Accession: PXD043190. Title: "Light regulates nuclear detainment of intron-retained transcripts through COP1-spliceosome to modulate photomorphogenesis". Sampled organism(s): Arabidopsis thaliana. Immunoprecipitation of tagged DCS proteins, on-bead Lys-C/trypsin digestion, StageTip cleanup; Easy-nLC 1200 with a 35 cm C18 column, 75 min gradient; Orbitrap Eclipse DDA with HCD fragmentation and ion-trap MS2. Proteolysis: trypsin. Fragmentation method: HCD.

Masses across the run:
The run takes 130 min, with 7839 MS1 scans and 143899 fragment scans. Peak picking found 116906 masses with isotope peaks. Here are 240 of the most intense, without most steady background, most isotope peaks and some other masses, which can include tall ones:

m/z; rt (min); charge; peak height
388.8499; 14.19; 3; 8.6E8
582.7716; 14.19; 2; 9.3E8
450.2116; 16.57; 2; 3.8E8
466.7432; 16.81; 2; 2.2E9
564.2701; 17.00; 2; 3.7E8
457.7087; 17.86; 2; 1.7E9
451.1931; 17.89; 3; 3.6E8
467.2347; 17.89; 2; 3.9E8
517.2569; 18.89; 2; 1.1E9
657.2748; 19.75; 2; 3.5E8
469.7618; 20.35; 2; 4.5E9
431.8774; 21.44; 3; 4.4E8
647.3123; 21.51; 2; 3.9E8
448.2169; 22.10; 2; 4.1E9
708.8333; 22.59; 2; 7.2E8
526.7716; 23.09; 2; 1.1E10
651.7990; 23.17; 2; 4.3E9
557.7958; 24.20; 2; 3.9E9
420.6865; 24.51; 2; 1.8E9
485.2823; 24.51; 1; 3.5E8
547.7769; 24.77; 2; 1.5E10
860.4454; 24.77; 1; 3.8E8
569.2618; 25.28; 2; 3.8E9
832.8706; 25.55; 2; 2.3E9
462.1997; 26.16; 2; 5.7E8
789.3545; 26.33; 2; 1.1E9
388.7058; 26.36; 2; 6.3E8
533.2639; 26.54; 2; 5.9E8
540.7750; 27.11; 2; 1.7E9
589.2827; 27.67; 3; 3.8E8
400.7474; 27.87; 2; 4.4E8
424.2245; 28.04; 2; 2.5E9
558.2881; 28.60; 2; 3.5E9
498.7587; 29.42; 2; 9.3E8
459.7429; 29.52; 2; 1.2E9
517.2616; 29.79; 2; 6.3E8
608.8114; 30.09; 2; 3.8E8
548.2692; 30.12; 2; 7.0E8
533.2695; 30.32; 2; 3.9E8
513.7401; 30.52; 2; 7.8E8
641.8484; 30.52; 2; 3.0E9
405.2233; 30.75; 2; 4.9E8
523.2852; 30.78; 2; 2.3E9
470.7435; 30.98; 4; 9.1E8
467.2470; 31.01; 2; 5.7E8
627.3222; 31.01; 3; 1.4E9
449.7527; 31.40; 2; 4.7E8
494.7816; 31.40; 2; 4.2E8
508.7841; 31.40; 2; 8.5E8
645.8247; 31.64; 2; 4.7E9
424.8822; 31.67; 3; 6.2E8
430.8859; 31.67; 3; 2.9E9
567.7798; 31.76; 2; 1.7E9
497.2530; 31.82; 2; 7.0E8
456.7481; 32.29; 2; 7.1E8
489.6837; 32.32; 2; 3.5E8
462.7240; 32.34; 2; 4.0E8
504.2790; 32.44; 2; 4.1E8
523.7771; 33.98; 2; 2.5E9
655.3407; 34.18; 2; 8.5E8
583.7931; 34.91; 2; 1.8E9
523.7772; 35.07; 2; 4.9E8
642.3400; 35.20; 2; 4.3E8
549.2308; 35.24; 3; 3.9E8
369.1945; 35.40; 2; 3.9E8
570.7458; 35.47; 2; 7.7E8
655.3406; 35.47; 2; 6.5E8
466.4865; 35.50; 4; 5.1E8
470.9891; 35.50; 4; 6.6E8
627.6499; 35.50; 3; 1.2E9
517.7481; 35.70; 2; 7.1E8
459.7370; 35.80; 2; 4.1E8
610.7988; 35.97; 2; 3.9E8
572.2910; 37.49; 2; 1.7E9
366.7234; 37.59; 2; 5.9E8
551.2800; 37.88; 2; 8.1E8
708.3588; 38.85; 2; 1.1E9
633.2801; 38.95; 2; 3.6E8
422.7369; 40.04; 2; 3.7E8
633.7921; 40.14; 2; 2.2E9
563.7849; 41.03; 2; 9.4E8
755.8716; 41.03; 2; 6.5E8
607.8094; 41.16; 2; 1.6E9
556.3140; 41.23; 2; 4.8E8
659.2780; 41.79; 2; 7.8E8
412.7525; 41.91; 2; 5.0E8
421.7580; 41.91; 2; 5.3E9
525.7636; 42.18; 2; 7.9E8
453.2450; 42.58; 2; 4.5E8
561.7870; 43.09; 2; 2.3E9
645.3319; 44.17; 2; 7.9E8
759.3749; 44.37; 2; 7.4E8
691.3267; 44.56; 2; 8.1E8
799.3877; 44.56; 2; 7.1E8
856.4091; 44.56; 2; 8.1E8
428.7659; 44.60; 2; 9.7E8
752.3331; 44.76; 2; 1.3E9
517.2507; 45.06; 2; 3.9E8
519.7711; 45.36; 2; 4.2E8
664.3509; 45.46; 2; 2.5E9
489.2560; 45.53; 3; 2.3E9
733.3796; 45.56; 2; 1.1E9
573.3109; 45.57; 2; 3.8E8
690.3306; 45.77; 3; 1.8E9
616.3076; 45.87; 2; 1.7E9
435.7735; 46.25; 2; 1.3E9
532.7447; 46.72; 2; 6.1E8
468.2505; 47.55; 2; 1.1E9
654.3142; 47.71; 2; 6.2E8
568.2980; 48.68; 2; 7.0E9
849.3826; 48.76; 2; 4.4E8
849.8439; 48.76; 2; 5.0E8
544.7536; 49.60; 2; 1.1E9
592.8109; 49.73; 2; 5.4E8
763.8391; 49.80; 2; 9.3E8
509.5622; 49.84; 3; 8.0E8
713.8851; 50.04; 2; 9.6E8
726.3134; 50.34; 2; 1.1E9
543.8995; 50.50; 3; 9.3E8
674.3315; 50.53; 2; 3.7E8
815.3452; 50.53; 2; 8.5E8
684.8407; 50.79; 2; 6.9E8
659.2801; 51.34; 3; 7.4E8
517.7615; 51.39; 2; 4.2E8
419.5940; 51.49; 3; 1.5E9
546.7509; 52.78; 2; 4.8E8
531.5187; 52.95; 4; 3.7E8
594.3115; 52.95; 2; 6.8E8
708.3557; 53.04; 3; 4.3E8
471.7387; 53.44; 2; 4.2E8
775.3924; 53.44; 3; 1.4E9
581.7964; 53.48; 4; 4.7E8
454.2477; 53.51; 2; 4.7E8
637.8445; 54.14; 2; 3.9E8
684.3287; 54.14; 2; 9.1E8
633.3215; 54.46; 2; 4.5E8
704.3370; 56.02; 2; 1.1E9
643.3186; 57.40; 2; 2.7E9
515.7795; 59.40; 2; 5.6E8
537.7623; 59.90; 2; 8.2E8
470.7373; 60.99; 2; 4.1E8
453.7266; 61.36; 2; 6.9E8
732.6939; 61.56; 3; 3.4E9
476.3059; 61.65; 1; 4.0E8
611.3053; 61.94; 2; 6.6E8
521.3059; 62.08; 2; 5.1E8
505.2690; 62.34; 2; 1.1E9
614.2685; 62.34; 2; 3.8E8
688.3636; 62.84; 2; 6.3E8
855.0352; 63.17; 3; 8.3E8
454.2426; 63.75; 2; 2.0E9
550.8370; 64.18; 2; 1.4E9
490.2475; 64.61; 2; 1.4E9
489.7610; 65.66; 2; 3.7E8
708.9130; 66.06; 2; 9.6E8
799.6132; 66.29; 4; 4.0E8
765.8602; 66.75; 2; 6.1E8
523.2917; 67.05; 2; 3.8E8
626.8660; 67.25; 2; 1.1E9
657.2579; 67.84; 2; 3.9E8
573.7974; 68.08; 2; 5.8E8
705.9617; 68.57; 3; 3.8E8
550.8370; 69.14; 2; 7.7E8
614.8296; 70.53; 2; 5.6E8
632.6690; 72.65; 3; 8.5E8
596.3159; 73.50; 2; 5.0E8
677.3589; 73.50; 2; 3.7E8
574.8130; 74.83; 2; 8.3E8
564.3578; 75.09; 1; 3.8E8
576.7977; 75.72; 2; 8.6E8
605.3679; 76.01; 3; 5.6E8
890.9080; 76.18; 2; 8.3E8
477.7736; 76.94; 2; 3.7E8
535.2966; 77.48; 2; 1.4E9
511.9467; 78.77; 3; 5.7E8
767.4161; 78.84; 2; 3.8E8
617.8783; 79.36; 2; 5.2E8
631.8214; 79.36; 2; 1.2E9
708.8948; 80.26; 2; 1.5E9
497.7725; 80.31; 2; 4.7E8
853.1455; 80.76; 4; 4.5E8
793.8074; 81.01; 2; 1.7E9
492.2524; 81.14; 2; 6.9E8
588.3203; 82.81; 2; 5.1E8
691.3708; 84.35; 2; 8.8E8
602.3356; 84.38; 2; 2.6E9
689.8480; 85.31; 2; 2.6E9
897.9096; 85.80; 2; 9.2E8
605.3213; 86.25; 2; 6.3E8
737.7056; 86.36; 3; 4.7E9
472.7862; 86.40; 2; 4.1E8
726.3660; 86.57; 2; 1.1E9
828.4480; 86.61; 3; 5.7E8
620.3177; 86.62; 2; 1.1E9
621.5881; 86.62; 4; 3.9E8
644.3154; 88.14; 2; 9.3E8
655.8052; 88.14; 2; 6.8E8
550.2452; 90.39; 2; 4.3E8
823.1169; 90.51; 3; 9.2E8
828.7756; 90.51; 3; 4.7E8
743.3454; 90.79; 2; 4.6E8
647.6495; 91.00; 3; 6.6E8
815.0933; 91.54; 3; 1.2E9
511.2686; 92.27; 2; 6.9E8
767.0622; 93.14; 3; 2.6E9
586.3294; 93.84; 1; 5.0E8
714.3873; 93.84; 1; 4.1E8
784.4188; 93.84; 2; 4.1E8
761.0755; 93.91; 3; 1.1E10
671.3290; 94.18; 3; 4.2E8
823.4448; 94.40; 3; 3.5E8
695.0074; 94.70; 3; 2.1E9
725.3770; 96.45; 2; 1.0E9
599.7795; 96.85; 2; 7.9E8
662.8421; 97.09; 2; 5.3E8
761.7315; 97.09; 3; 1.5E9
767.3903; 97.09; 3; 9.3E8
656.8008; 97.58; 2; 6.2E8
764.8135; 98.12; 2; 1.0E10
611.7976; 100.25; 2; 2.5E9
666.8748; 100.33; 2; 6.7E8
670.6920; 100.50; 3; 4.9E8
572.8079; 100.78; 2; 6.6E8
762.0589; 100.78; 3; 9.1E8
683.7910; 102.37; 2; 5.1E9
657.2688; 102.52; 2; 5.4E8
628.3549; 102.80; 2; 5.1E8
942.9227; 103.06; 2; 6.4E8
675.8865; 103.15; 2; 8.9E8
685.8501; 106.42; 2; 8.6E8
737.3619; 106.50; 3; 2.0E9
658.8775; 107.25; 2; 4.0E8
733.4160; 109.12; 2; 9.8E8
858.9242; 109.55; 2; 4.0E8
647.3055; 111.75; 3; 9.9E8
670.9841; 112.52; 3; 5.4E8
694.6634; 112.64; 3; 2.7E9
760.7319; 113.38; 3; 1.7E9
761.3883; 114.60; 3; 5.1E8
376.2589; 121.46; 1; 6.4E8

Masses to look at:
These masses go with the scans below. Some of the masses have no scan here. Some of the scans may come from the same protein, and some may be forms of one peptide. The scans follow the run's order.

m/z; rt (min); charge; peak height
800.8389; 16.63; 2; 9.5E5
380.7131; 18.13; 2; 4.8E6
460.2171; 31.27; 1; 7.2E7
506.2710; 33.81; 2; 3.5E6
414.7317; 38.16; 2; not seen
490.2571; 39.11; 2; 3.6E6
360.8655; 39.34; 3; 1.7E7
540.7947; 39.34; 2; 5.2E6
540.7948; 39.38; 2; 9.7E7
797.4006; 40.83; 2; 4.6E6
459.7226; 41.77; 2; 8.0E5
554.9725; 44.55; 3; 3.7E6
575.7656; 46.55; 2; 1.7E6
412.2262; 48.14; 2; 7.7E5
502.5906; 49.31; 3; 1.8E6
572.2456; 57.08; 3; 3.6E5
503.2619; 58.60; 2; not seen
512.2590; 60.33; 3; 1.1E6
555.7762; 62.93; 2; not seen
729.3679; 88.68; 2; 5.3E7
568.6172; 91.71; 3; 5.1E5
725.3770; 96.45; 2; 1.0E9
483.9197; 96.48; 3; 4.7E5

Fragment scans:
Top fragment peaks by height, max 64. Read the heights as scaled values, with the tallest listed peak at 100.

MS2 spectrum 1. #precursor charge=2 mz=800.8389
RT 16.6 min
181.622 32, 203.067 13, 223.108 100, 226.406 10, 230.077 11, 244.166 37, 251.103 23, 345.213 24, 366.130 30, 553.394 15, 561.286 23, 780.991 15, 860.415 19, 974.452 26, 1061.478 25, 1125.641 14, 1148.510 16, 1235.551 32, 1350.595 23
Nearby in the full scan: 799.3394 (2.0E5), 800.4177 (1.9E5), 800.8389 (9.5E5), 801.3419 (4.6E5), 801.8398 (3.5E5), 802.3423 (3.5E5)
Peak identities:
244.166,y(2) +PK
345.213,y(3) +T
561.286,y(5) +SE
860.415,y(8) +NNA
974.452,y(9) +N
1061.478,y(10) +S
1148.510,y(11) +S
1235.551,y(12) +S
1350.595,y(13) +D
251.103,b(2) +SY
366.130,b(3) +D
223.108,a(2)
203.067,internal DS
Proposed sequence: SYDSSSNNNASETPK
How sure: near certain, 99%
From: Calcium-binding EF hand family protein (AN1_LOCUS2300, A0A654ECX6)

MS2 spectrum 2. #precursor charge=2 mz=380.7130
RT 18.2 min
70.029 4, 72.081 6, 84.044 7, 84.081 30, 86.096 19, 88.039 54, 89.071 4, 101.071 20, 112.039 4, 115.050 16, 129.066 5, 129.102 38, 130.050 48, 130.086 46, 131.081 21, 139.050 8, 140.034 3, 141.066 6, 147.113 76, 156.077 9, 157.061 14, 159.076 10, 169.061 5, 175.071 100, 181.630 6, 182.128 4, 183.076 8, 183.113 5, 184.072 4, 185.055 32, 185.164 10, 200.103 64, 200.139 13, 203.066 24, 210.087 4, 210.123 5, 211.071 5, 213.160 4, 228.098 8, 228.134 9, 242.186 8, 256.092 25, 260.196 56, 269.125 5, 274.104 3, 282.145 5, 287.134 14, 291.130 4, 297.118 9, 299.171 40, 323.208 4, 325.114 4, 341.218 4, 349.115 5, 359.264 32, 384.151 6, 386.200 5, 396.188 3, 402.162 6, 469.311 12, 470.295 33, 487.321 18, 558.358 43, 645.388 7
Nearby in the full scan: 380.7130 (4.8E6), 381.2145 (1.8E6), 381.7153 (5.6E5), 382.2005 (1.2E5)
Peak identities:
147.113,y(1) +K
260.196,y(2) +L
359.264,y(3) +V
487.321,y(4) +Q
558.358,y(5) +A
645.388,y(6) +S
203.066,b(2) +DS
274.104,b(3) +A
402.162,b(4) +Q
129.102,y(1)-H2O
130.086,y(1)-NH3
242.186,y(2)-H2O
469.311,y(4)-H2O
470.295,y(4)-NH3
185.055,b(2)-H2O
256.092,b(3)-H2O
384.151,b(4)-H2O
88.039,a(1)
175.071,a(2)
131.081,internal SA-CO
141.066,internal SA-H2O
159.076,internal SA
185.164,internal VL-CO
200.103,internal AQ
200.139,internal QV-CO
213.160,internal VL
228.134,internal QV
269.125,internal SAQ-H2O
287.134,internal SAQ
299.171,internal AQV
341.218,internal QVL
386.200,internal SAQV
72.081,imm V
84.044,imm Q-NH3
84.081,imm K-NH3
86.096,imm L/I
101.071,imm Q
Proposed sequence: DSAQVLK
How sure: near certain, 99%
From: Ribulose bisphosphate carboxylase small subunit 2B, chloroplastic (RBCS-2B, P10797) (or a close relative)

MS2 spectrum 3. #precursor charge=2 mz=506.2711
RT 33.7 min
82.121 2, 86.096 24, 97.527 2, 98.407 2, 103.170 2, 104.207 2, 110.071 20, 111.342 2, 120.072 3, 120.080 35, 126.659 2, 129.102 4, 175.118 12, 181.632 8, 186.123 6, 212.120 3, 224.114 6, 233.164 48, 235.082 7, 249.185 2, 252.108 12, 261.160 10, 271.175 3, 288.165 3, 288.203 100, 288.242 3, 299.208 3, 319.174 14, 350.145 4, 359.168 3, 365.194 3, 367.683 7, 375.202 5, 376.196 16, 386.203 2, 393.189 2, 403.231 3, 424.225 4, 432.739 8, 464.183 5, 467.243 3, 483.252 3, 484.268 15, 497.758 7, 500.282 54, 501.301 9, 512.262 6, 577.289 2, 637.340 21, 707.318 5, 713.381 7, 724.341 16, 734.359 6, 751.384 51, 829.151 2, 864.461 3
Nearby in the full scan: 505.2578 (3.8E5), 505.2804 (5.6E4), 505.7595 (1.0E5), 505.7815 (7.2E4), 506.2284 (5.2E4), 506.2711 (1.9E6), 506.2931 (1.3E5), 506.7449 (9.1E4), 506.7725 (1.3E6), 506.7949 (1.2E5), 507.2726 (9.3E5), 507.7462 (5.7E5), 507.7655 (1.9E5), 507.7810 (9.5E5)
Peak identities:
175.118,y(1) +R
288.203,y(2) +L
403.231,y(3) +D
500.282,y(4) +P
637.340,y(5) +H
319.174,y(5)++
751.384,y(6) +N
376.196,y(6)++
864.461,y(7) +I
432.739,y(7)++
261.160,b(2) +FI
375.202,b(3) +N
512.262,b(4) +H
724.341,b(6) +PD
271.175,y(2)-NH3
386.203,y(3)-NH3
483.252,y(4)-NH3
734.359,y(6)-NH3
367.683,y(6)-NH3++
424.225,y(7)-NH3++
707.318,b(6)-NH3
233.164,a(2)
484.268,a(4)
497.758,p-NH3++
224.114,internal NH-CO
252.108,internal NH
350.145,internal HPD
365.194,internal INH
86.096,imm L/I
110.071,imm H
120.080,imm F
Proposed sequence: FINHPDLR
How sure: near certain, 99%
From: NADH dehydrogenase [ubiquinone] iron-sulfur protein 3 (NAD9, Q95748)

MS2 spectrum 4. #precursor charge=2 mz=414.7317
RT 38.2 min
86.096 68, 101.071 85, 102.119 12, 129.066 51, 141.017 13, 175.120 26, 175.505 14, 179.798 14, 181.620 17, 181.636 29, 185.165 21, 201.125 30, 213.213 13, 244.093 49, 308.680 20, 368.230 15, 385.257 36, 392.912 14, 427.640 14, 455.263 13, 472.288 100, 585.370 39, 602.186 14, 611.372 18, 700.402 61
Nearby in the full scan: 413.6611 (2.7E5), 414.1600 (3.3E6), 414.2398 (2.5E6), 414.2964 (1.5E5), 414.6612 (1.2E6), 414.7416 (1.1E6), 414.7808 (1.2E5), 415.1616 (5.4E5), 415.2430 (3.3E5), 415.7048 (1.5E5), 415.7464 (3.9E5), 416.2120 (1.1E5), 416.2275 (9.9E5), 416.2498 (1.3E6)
Peak identities:
175.120,y(1) +R
385.257,y(3) +PL
472.288,y(4) +S
585.370,y(5) +L
700.402,y(6) +D
129.066,b(2) +GA
244.093,b(3) +D
368.230,y(3)-NH3
455.263,y(4)-NH3
101.071,a(2)
201.125,internal LS
86.096,imm L/I
Proposed sequence: GADLSPLR
How sure: near certain, 99%
From: Inositol hexakisphosphate and diphosphoinositol-pentakisphosphate kinase VIP1 (VIP1, F4J8C6)

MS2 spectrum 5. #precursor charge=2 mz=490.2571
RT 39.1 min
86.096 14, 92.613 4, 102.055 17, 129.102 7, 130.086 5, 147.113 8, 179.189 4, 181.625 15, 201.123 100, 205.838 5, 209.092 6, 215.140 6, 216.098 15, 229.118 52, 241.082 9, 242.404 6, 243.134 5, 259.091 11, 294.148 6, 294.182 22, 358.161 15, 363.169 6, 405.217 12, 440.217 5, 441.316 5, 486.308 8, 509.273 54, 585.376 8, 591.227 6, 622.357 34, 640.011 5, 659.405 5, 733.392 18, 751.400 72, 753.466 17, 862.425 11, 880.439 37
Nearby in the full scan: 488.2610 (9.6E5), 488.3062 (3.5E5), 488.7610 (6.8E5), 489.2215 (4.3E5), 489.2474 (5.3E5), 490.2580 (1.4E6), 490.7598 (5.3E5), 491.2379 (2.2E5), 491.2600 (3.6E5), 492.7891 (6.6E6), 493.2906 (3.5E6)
Peak identities:
147.113,y(1) +K
294.182,y(2) +F
509.273,y(4) +SQ
622.357,y(5) +I
751.400,y(6) +E
880.439,y(7) +E
229.118,b(2) +VE
358.161,b(3) +E
129.102,y(1)-H2O
130.086,y(1)-NH3
405.217,y(3)-NH3
733.392,y(6)-H2O
862.425,y(7)-H2O
201.123,a(2)
215.140,internal EI-CO
216.098,internal SQ
241.082,internal EE-H2O
243.134,internal EI
259.091,internal EE
363.169,internal SQF
86.096,imm L/I
102.055,imm E
Proposed sequence: VEEISQFK
How sure: near certain, 99%
From: ABC transporter G family member 11 (ABCG11, Q8RXN0)

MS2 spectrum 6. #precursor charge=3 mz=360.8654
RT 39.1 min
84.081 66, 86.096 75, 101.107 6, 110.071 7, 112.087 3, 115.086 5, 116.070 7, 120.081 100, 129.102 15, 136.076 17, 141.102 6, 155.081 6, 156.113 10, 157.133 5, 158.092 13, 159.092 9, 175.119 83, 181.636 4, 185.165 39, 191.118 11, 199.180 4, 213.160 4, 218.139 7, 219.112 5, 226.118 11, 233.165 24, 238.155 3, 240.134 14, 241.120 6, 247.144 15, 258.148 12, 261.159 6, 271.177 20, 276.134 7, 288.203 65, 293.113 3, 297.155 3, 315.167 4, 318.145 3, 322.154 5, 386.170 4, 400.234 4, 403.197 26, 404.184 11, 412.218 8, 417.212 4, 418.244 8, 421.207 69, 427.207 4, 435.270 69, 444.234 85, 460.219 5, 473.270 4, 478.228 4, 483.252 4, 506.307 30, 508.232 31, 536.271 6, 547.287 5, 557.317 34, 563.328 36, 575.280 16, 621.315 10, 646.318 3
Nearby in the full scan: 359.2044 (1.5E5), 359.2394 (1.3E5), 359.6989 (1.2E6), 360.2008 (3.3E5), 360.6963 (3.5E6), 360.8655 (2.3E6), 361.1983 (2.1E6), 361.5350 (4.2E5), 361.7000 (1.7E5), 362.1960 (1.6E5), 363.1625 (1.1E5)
Peak identities:
175.119,y(1) +R
288.203,y(2) +I
435.270,y(3) +F
218.139,y(3)++
506.307,y(4) +A
563.328,y(5) +G
421.207,b(3) +KEY
575.280,b(5) +PG
646.318,b(6) +A
158.092,y(1)-NH3
271.177,y(2)-NH3
418.244,y(3)-NH3
240.134,b(2)-H2O
241.120,b(2)-NH3
403.197,b(3)-H2O
404.184,b(3)-NH3
101.107,a(1)
547.287,a(5)
155.081,internal PG
191.118,internal AF-CO
219.112,internal AF
226.118,internal PGA
233.165,internal FI-CO
261.159,internal FI
276.134,internal GAF
293.113,internal EY
318.145,internal YPG
84.081,imm K-NH3
86.096,imm L/I
112.087,imm R-NH3
120.081,imm F
136.076,imm Y
Proposed sequence: KEYPGAFIR
How sure: near certain, 99%
From: Ribulose bisphosphate carboxylase small subunit 2B, chloroplastic (RBCS-2B, P10797) (or a close relative)

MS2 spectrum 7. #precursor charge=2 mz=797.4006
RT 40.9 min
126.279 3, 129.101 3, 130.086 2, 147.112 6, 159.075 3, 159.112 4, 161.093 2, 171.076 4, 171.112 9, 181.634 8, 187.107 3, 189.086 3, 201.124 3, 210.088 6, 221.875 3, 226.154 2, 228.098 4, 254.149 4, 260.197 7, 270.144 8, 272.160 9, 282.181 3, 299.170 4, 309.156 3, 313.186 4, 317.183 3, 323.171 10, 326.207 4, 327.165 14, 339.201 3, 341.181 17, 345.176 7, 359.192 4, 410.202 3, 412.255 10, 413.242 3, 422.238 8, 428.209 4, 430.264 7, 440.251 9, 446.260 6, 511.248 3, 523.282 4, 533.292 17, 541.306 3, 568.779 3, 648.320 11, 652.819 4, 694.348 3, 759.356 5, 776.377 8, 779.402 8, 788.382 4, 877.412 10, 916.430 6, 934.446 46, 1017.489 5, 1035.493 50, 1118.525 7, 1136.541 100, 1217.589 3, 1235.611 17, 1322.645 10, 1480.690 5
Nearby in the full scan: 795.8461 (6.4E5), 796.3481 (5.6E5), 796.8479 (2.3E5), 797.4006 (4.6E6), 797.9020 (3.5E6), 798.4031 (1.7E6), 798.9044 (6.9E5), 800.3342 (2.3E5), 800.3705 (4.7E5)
Peak identities:
147.112,y(1) +K
260.197,y(2) +L
446.260,y(4) +GE
533.292,y(5) +S
648.320,y(6) +D
776.377,y(7) +Q
934.446,y(9) +GT
1035.493,y(10) +T
1136.541,y(11) +T
568.779,y(11)++
1235.611,y(12) +V
1322.645,y(13) +S
171.112,b(2) +IG
272.160,b(3) +T
359.192,b(4) +S
129.101,y(1)-H2O
130.086,y(1)-NH3
759.356,y(7)-NH3
916.430,y(9)-H2O
1017.489,y(10)-H2O
1118.525,y(11)-H2O
1217.589,y(12)-H2O
652.819,y(13)-H2O++
254.149,b(3)-H2O
341.181,b(4)-H2O
440.251,b(5)-H2O
159.075,internal GT
159.112,internal SV-CO
161.093,internal TS-CO
171.076,internal TS-H2O
187.107,internal SV
189.086,internal TS
201.124,internal VT
345.176,internal GTSV
Proposed sequence: IGTSVTTGTQDSGELK
How sure: near certain, 99%
From: H15 domain-containing protein (C24_LOCUS13037, A0A5S9XER3)

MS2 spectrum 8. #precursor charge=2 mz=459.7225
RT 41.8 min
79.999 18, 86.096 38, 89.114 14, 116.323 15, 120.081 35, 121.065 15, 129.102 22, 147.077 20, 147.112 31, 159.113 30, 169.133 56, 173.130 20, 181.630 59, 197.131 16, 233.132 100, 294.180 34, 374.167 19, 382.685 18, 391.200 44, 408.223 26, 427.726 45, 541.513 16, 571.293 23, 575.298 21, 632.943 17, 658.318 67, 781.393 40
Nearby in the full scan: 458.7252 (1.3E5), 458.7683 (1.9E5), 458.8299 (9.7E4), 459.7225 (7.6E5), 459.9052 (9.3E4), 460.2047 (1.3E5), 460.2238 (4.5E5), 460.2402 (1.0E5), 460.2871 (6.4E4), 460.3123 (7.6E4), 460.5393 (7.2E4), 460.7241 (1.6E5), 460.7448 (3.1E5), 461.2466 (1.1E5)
Peak identities:
147.112,y(1) +K
294.180,y(2) +F
408.223,y(3) +N
658.318,y(5) +SY
129.102,y(1)-H2O
391.200,y(3)-NH3
233.132,a(2)
427.726,p-CH4SO++
86.096,imm L/I
120.081,imm F
Proposed sequence: M[Oxidation]ISYNFK
How sure: near certain, 99%
From: Cytochrome P450 71B7 (CYP71B7, Q96514)

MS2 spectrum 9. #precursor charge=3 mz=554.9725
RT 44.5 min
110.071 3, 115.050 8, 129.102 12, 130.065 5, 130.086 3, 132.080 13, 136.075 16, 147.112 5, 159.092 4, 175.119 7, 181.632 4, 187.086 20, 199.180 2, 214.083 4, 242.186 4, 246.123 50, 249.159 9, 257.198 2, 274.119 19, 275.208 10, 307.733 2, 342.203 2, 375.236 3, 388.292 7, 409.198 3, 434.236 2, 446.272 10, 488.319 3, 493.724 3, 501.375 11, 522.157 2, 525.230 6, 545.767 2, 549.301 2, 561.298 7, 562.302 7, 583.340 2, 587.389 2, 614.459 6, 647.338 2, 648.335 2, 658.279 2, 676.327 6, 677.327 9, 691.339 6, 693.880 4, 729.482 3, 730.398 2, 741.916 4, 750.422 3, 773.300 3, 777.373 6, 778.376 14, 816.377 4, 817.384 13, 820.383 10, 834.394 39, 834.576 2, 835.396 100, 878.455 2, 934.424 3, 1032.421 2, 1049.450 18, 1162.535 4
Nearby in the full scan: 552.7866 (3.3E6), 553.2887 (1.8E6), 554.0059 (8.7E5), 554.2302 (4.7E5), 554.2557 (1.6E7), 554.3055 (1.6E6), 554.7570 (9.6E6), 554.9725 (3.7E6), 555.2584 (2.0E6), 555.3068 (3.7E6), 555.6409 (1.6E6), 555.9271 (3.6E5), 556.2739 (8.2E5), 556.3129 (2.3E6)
Peak identities:
147.112,y(1) +K
275.208,y(2) +K
388.292,y(3) +I
501.375,y(4) +L
614.459,y(5) +L
307.733,y(5)++
729.482,y(6) +D
693.880,y(11)++
750.422,y(12)++ +I
562.302,b(4)
691.339,b(5) +E
820.383,b(6) +E
934.424,b(7) +N
1049.450,b(8) +D
525.230,b(8)++
1162.535,b(9) +L
129.102,y(1)-H2O
130.086,y(1)-NH3
257.198,y(2)-H2O
741.916,y(12)-NH3++
1032.421,b(8)-NH3
249.159,a(2)
549.301,p-NH3+++
342.203,internal DLL
136.075,imm Y
Proposed sequence: YIREEENDLLIKK
How sure: near certain, 99%
From: Cytochrome P450 71B7 (CYP71B7, Q96514)

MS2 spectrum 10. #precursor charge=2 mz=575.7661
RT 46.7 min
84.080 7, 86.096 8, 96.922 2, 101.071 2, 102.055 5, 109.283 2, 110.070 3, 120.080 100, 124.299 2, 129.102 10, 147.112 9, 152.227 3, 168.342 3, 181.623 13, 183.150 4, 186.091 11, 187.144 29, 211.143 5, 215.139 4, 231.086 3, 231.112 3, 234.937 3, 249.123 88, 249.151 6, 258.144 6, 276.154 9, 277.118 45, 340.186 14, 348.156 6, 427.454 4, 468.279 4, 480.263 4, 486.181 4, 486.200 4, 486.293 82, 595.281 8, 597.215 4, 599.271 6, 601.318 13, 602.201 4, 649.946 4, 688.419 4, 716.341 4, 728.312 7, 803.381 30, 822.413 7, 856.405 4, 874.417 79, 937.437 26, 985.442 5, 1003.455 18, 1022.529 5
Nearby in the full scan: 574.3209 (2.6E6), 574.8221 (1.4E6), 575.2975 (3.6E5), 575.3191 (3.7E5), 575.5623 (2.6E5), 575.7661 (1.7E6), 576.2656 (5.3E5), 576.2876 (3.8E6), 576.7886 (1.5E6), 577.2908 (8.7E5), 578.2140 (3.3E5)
Peak identities:
147.112,y(1) +K
276.154,y(2) +E
486.293,y(4) +PL
601.318,y(5) +D
716.341,y(6) +D
803.381,y(7) +S
874.417,y(8) +A
1003.455,y(9) +E
277.118,b(2) +FE
348.156,b(3) +A
129.102,y(1)-H2O
258.144,y(2)-H2O
468.279,y(4)-H2O
856.405,y(8)-H2O
985.442,y(9)-H2O
249.123,a(2)
183.150,internal PL-CO
211.143,internal PL
340.186,internal PLE
84.080,imm K-NH3
86.096,imm L/I
102.055,imm E
120.080,imm F
Proposed sequence: FEASDDPLEK
How sure: near certain, 99%
From: ABC transporter G family member 11 (ABCG11, Q8RXN0)

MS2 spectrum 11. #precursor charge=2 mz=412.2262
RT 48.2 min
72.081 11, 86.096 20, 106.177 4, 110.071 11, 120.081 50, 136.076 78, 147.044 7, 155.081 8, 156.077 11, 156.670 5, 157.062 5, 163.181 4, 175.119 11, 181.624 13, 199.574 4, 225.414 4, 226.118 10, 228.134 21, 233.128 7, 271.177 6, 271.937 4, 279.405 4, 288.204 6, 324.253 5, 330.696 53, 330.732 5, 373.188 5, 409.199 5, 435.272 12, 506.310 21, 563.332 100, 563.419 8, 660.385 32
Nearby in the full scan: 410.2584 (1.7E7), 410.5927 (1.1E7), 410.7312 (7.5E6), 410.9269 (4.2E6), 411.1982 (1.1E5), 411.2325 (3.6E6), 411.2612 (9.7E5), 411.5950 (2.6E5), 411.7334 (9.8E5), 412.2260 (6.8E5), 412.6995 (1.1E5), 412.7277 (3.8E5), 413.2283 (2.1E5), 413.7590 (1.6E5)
Compared with scan 6, the neutral mass is about 257.14 Da lighter. Shared peaks include scan 6's y(1), y(2), y(3), y(4) and y(5).
Peak identities:
175.119,y(1) +R
288.204,y(2) +I
435.272,y(3) +F
506.310,y(4) +A
563.332,y(5) +G
660.385,y(6) +P
330.696,y(6)++
271.177,y(2)-NH3
233.128,a(2)
155.081,internal PG
226.118,internal PGA
373.188,internal PGAF
86.096,imm L/I
120.081,imm F
136.076,imm Y
Proposed sequence: YPGAFIR
How sure: near certain, 99%
From: Ribulose bisphosphate carboxylase small subunit 2B, chloroplastic (RBCS-2B, P10797) (or a close relative)

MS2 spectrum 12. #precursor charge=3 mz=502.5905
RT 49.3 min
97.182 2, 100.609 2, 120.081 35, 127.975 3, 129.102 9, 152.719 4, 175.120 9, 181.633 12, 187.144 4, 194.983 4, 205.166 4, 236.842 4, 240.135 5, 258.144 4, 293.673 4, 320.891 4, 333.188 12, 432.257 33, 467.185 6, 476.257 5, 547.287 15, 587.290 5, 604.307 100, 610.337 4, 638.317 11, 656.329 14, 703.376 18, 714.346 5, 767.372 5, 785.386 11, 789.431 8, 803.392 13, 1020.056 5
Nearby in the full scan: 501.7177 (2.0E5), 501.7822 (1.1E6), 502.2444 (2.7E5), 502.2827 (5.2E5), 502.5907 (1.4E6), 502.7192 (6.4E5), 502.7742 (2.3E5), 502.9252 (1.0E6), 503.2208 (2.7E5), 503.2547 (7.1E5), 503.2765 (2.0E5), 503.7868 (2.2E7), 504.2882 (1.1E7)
Peak identities:
175.120,y(1) +R
333.188,y(3) +SA
432.257,y(4) +V
547.287,y(5) +D
604.307,y(6) +G
703.376,y(7) +V
258.144,b(2) +EK
656.329,b(6)
803.392,b(7) +F
587.290,b(11)++
240.135,b(2)-H2O
638.317,b(6)-H2O
785.386,b(7)-H2O
120.081,imm F
Proposed sequence: EKAPTEFVGDVSAR
How sure: near certain, 99%
From: ABC transporter G family member 11 (ABCG11, Q8RXN0)

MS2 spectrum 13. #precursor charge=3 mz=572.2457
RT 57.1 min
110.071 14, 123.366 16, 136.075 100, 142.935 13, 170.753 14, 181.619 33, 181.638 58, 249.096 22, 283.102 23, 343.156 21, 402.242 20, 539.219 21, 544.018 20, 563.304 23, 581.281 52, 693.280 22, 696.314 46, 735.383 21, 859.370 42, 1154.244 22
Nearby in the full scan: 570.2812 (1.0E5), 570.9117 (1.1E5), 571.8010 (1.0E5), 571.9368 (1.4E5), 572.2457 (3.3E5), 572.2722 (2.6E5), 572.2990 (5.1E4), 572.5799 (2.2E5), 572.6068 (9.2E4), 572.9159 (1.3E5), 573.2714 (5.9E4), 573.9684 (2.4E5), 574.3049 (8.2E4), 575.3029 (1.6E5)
Peak identities:
581.281,y(4)
696.314,y(5) +D
859.370,y(6) +Y
539.219,b(5)
249.096,b(2)-H2O
110.071,imm H
136.075,imm Y
Proposed sequence: EHGNTPGYYDGRYW
How sure: very likely, 90%
From: Ribulose bisphosphate carboxylase small subunit 2B, chloroplastic (RBCS-2B, P10797) (or a close relative)

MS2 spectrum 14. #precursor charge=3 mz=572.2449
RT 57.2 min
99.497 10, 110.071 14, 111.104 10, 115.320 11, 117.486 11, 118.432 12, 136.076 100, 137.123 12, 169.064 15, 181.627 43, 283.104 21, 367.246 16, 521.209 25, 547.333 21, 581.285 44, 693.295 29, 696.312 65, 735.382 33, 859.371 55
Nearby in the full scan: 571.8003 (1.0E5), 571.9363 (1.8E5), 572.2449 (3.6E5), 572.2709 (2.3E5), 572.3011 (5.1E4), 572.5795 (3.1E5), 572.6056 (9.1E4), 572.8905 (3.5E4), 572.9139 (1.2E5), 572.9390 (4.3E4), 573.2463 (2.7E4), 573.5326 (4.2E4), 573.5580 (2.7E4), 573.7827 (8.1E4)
The same precursor as scan 13 and at about the same time. Recurring here: that scan's y(4), y(5) and y(6).
Peak identities:
581.285,y(4)
696.312,y(5) +D
859.371,y(6) +Y
693.295,b(7)
521.209,b(5)-H2O
110.071,imm H
136.076,imm Y
Proposed sequence: EHGNTPGYYDGRYW
How sure: very likely, 90%
From: Ribulose bisphosphate carboxylase small subunit 2B, chloroplastic (RBCS-2B, P10797) (or a close relative)

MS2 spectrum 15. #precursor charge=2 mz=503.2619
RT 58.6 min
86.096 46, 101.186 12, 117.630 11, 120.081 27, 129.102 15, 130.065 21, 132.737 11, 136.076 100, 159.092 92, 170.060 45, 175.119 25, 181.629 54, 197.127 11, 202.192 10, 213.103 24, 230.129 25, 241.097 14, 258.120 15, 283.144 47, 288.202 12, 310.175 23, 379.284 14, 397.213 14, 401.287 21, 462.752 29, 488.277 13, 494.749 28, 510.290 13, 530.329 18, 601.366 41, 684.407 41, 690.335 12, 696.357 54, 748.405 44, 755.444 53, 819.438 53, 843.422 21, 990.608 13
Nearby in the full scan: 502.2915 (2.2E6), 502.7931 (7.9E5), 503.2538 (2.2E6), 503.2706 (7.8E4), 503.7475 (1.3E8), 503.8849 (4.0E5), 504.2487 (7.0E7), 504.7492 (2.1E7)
Peak identities:
175.119,y(1) +R
288.202,y(2) +L
401.287,y(3) +L
530.329,y(4) +E
601.366,y(5) +A
748.405,y(6) +M[Oxidation]
819.438,y(7) +A
684.407,y(6)-CH4SO
755.444,y(7)-CH4SO
230.129,a(2)
494.749,p-NH3++
86.096,imm L/I
159.092,imm W
Proposed sequence: WAM[Oxidation]AELLR
How sure: likely, 70%
Lower-ranked matches: WAM[Oxidation]AELIR - long shot, 30%
The sequence fits with Ile and with Leu.
From: Cytochrome P450 71B7 (CYP71B7, Q96514) (or a close relative)

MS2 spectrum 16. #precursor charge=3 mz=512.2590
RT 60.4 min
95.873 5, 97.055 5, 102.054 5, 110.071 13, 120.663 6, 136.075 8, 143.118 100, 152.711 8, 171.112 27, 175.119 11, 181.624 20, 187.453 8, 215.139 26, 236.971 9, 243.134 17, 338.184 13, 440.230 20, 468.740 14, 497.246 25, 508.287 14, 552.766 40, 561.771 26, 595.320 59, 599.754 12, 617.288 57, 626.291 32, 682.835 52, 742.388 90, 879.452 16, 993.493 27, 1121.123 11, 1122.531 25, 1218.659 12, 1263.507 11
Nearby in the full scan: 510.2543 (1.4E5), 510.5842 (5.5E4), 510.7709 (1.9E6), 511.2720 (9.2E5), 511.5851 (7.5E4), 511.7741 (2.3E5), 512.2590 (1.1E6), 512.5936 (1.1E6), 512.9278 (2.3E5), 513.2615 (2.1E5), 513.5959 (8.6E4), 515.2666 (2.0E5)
Peak identities:
175.119,y(1) +R
338.184,y(2) +Y
508.287,y(4) +GI
595.320,y(5) +S
742.388,y(6) +F
879.452,y(7) +H
440.230,y(7)++
468.740,y(8)++ +G
993.493,y(9) +G
497.246,y(9)++
1122.531,y(10) +E
561.771,y(10)++
626.291,y(11)++ +E
682.835,y(12)++ +L
171.112,b(2) +AV
552.766,y(10)-H2O++
617.288,y(11)-H2O++
143.118,a(2)
215.139,internal LE-CO
243.134,internal LE
102.054,imm E
110.071,imm H
136.075,imm Y
Proposed sequence: AVLEEGGHFSGIYR
How sure: near certain, 99%
From: Inositol hexakisphosphate and diphosphoinositol-pentakisphosphate kinase VIP1 (VIP1, F4J8C6) (or a close relative)

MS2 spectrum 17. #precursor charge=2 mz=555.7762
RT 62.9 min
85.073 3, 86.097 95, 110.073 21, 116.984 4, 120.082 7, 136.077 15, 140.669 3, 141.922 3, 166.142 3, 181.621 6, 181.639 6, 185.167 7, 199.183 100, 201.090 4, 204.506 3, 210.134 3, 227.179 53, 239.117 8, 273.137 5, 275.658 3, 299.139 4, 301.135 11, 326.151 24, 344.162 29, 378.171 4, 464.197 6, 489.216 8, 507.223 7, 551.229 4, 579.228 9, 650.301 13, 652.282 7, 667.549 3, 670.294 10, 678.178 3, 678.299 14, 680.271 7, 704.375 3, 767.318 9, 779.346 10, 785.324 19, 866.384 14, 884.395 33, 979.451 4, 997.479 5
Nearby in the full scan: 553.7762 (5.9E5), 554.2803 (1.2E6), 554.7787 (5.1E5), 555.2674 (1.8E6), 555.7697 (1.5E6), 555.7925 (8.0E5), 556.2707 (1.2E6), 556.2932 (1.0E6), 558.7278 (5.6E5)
Peak identities:
344.162,y(3) +HTS
507.223,y(4) +Y
670.294,y(5) +Y
785.324,y(6) +D
884.395,y(7) +V
997.479,y(8) +L
227.179,b(2) +LL
326.151,y(3)-H2O
489.216,y(4)-H2O
652.282,y(5)-H2O
767.318,y(6)-H2O
866.384,y(7)-H2O
199.183,a(2)
239.117,internal HT
273.137,internal YH-CO
301.135,internal YH
378.171,internal VDY
464.197,internal YYH
579.228,internal DYYH
86.097,imm L/I
110.073,imm H
136.077,imm Y
Proposed sequence: LLVDYYHTS
How sure: near certain, 99%
From: ABC transporter G family member 11 (ABCG11, Q8RXN0)

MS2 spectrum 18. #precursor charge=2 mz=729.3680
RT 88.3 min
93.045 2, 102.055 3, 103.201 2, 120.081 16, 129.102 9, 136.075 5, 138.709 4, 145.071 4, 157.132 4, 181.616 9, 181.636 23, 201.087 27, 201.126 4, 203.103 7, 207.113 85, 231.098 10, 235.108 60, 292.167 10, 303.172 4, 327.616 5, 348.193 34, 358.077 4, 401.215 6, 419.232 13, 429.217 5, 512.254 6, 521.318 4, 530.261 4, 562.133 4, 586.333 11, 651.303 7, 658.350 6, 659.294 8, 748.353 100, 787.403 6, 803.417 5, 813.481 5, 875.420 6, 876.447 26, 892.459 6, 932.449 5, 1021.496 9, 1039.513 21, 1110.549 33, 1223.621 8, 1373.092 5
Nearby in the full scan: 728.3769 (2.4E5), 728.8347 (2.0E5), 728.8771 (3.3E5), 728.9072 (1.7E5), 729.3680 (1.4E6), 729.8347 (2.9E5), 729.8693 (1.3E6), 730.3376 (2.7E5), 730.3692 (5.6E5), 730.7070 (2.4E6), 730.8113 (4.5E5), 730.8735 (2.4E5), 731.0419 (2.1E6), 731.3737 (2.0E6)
Peak identities:
651.303,y(6)
748.353,y(7) +P
876.447,y(8) +K
1039.513,y(9) +Y
1110.549,y(10) +A
1223.621,y(11) +I
235.108,b(2) +SF
348.193,b(3) +I
419.232,b(4) +A
201.087,y(2)-H2O
1021.496,y(9)-H2O
401.215,b(4)-H2O
207.113,a(2)
203.103,internal TE-CO
231.098,internal TE
292.167,internal YK
429.217,internal PPSF
530.261,internal PPSFT
102.055,imm E
120.081,imm F
136.075,imm Y
Proposed sequence: SFIAYKPPSFTEA
How sure: near certain, 99%
From: Ribulose bisphosphate carboxylase small subunit 2B, chloroplastic (RBCS-2B, P10797) (or a close relative)

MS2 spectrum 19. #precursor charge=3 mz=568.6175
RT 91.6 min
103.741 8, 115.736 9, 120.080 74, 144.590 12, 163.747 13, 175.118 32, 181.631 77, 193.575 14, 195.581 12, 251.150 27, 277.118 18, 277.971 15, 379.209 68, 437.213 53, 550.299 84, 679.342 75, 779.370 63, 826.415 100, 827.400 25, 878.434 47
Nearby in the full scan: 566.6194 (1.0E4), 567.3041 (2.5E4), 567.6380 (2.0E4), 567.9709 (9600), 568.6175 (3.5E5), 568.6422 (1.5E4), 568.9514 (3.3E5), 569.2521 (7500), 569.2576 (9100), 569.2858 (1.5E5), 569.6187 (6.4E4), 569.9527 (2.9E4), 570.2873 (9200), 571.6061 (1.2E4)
Peak identities:
175.118,y(1) +R
437.213,y(3) +FD
550.299,y(4) +L
679.342,y(5) +E
826.415,y(6) +F
251.150,b(2) +IH
379.209,b(3) +Q
779.370,b(7)
878.434,b(8) +V
277.118,internal FE
120.080,imm F
Proposed sequence: IHQPSSEVFELFDR
How sure: near certain, 99%
From: ABC transporter G family member 11 (ABCG11, Q8RXN0)

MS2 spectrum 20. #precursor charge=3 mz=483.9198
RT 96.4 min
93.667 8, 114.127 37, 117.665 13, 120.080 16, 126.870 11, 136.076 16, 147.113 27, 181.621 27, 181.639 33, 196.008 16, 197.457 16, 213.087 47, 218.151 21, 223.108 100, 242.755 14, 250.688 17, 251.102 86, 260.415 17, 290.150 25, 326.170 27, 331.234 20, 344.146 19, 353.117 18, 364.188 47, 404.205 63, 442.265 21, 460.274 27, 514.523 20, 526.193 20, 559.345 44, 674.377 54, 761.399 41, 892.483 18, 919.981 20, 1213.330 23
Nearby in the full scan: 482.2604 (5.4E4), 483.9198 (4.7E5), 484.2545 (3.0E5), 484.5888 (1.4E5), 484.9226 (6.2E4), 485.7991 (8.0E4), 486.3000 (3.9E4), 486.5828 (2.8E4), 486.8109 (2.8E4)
Peak identities:
147.113,y(1) +K
218.151,y(2) +A
331.234,y(3) +L
460.274,y(4) +E
559.345,y(5) +V
674.377,y(6) +D
761.399,y(7) +S
251.102,b(2) +SY
364.188,b(3) +L
442.265,y(4)-H2O
223.108,a(2)
213.087,internal PD
326.170,internal LPD
344.146,internal DVE
136.076,imm Y
Proposed sequence: SYLPDLSDVELAK
How sure: near certain, 99%
From: Ribulose bisphosphate carboxylase small subunit 2B, chloroplastic (RBCS-2B, P10797) (or a close relative)

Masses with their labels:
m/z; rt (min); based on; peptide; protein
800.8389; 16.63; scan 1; SYDSSSNNNASETPK; Calcium-binding EF hand family protein (A0A654ECX6)
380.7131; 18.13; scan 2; DSAQVLK; RBCS-2B (or a close relative)
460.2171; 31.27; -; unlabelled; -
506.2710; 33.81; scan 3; FINHPDLR; NAD9
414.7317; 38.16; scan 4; GADLSPLR; VIP1
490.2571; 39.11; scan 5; VEEISQFK; ABCG11
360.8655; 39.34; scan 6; KEYPGAFIR; RBCS-2B (or a close relative)
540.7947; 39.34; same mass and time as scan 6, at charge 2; KEYPGAFIR; RBCS-2B (or a close relative)
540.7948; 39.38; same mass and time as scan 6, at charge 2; KEYPGAFIR; RBCS-2B (or a close relative)
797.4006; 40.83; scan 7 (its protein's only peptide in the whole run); IGTSVTTGTQDSGELK; H15 domain-containing protein (A0A5S9XER3) (rests on one peptide)
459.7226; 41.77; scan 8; M[Oxidation]ISYNFK; CYP71B7
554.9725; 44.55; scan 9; YIREEENDLLIKK; CYP71B7
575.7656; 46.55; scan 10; FEASDDPLEK; ABCG11
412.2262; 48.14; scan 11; YPGAFIR; RBCS-2B (or a close relative)
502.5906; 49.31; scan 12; EKAPTEFVGDVSAR; ABCG11
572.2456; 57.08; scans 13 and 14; EHGNTPGYYDGRYW; RBCS-2B (or a close relative)
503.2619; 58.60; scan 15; WAM[Oxidation]AELLR (I or L uncertain); CYP71B7 (or a close relative)
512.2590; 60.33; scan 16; AVLEEGGHFSGIYR; VIP1 (or a close relative)
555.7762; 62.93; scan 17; LLVDYYHTS; ABCG11
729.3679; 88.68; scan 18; SFIAYKPPSFTEA; RBCS-2B (or a close relative)
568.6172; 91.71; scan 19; IHQPSSEVFELFDR; ABCG11
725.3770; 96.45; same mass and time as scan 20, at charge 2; SYLPDLSDVELAK; RBCS-2B (or a close relative)
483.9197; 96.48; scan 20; SYLPDLSDVELAK; RBCS-2B (or a close relative)

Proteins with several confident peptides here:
- Scans 2, 6, 11, 13, 14, 18 and 20: 6 peptides of Ribulose bisphosphate carboxylase small subunit 2B, chloroplastic (RBCS-2B, P10797). These scans cover residues 71-83, 109-122, 134-140, 147-155 and 169-181 of its 181 residues. Each could also come from a close relative.
- Scans 4 and 16: 2 peptides of Inositol hexakisphosphate and diphosphoinositol-pentakisphosphate kinase VIP1 (VIP1, F4J8C6). These scans cover residues 453-466 and 955-962 of its 1050 residues. 1 of the peptides could also come from a close relative.
- Scans 5, 10, 12, 17 and 19: 5 peptides of ABC transporter G family member 11 (ABCG11, Q8RXN0). These scans cover residues 36-49, 249-262, 324-333, 342-350 and 360-367 of its 703 residues.
- Scans 8, 9 and 15: 3 peptides of Cytochrome P450 71B7 (CYP71B7, Q96514). These scans cover residues 107-113, 146-158 and 317-324 of its 504 residues. 1 of the peptides could also come from a close relative.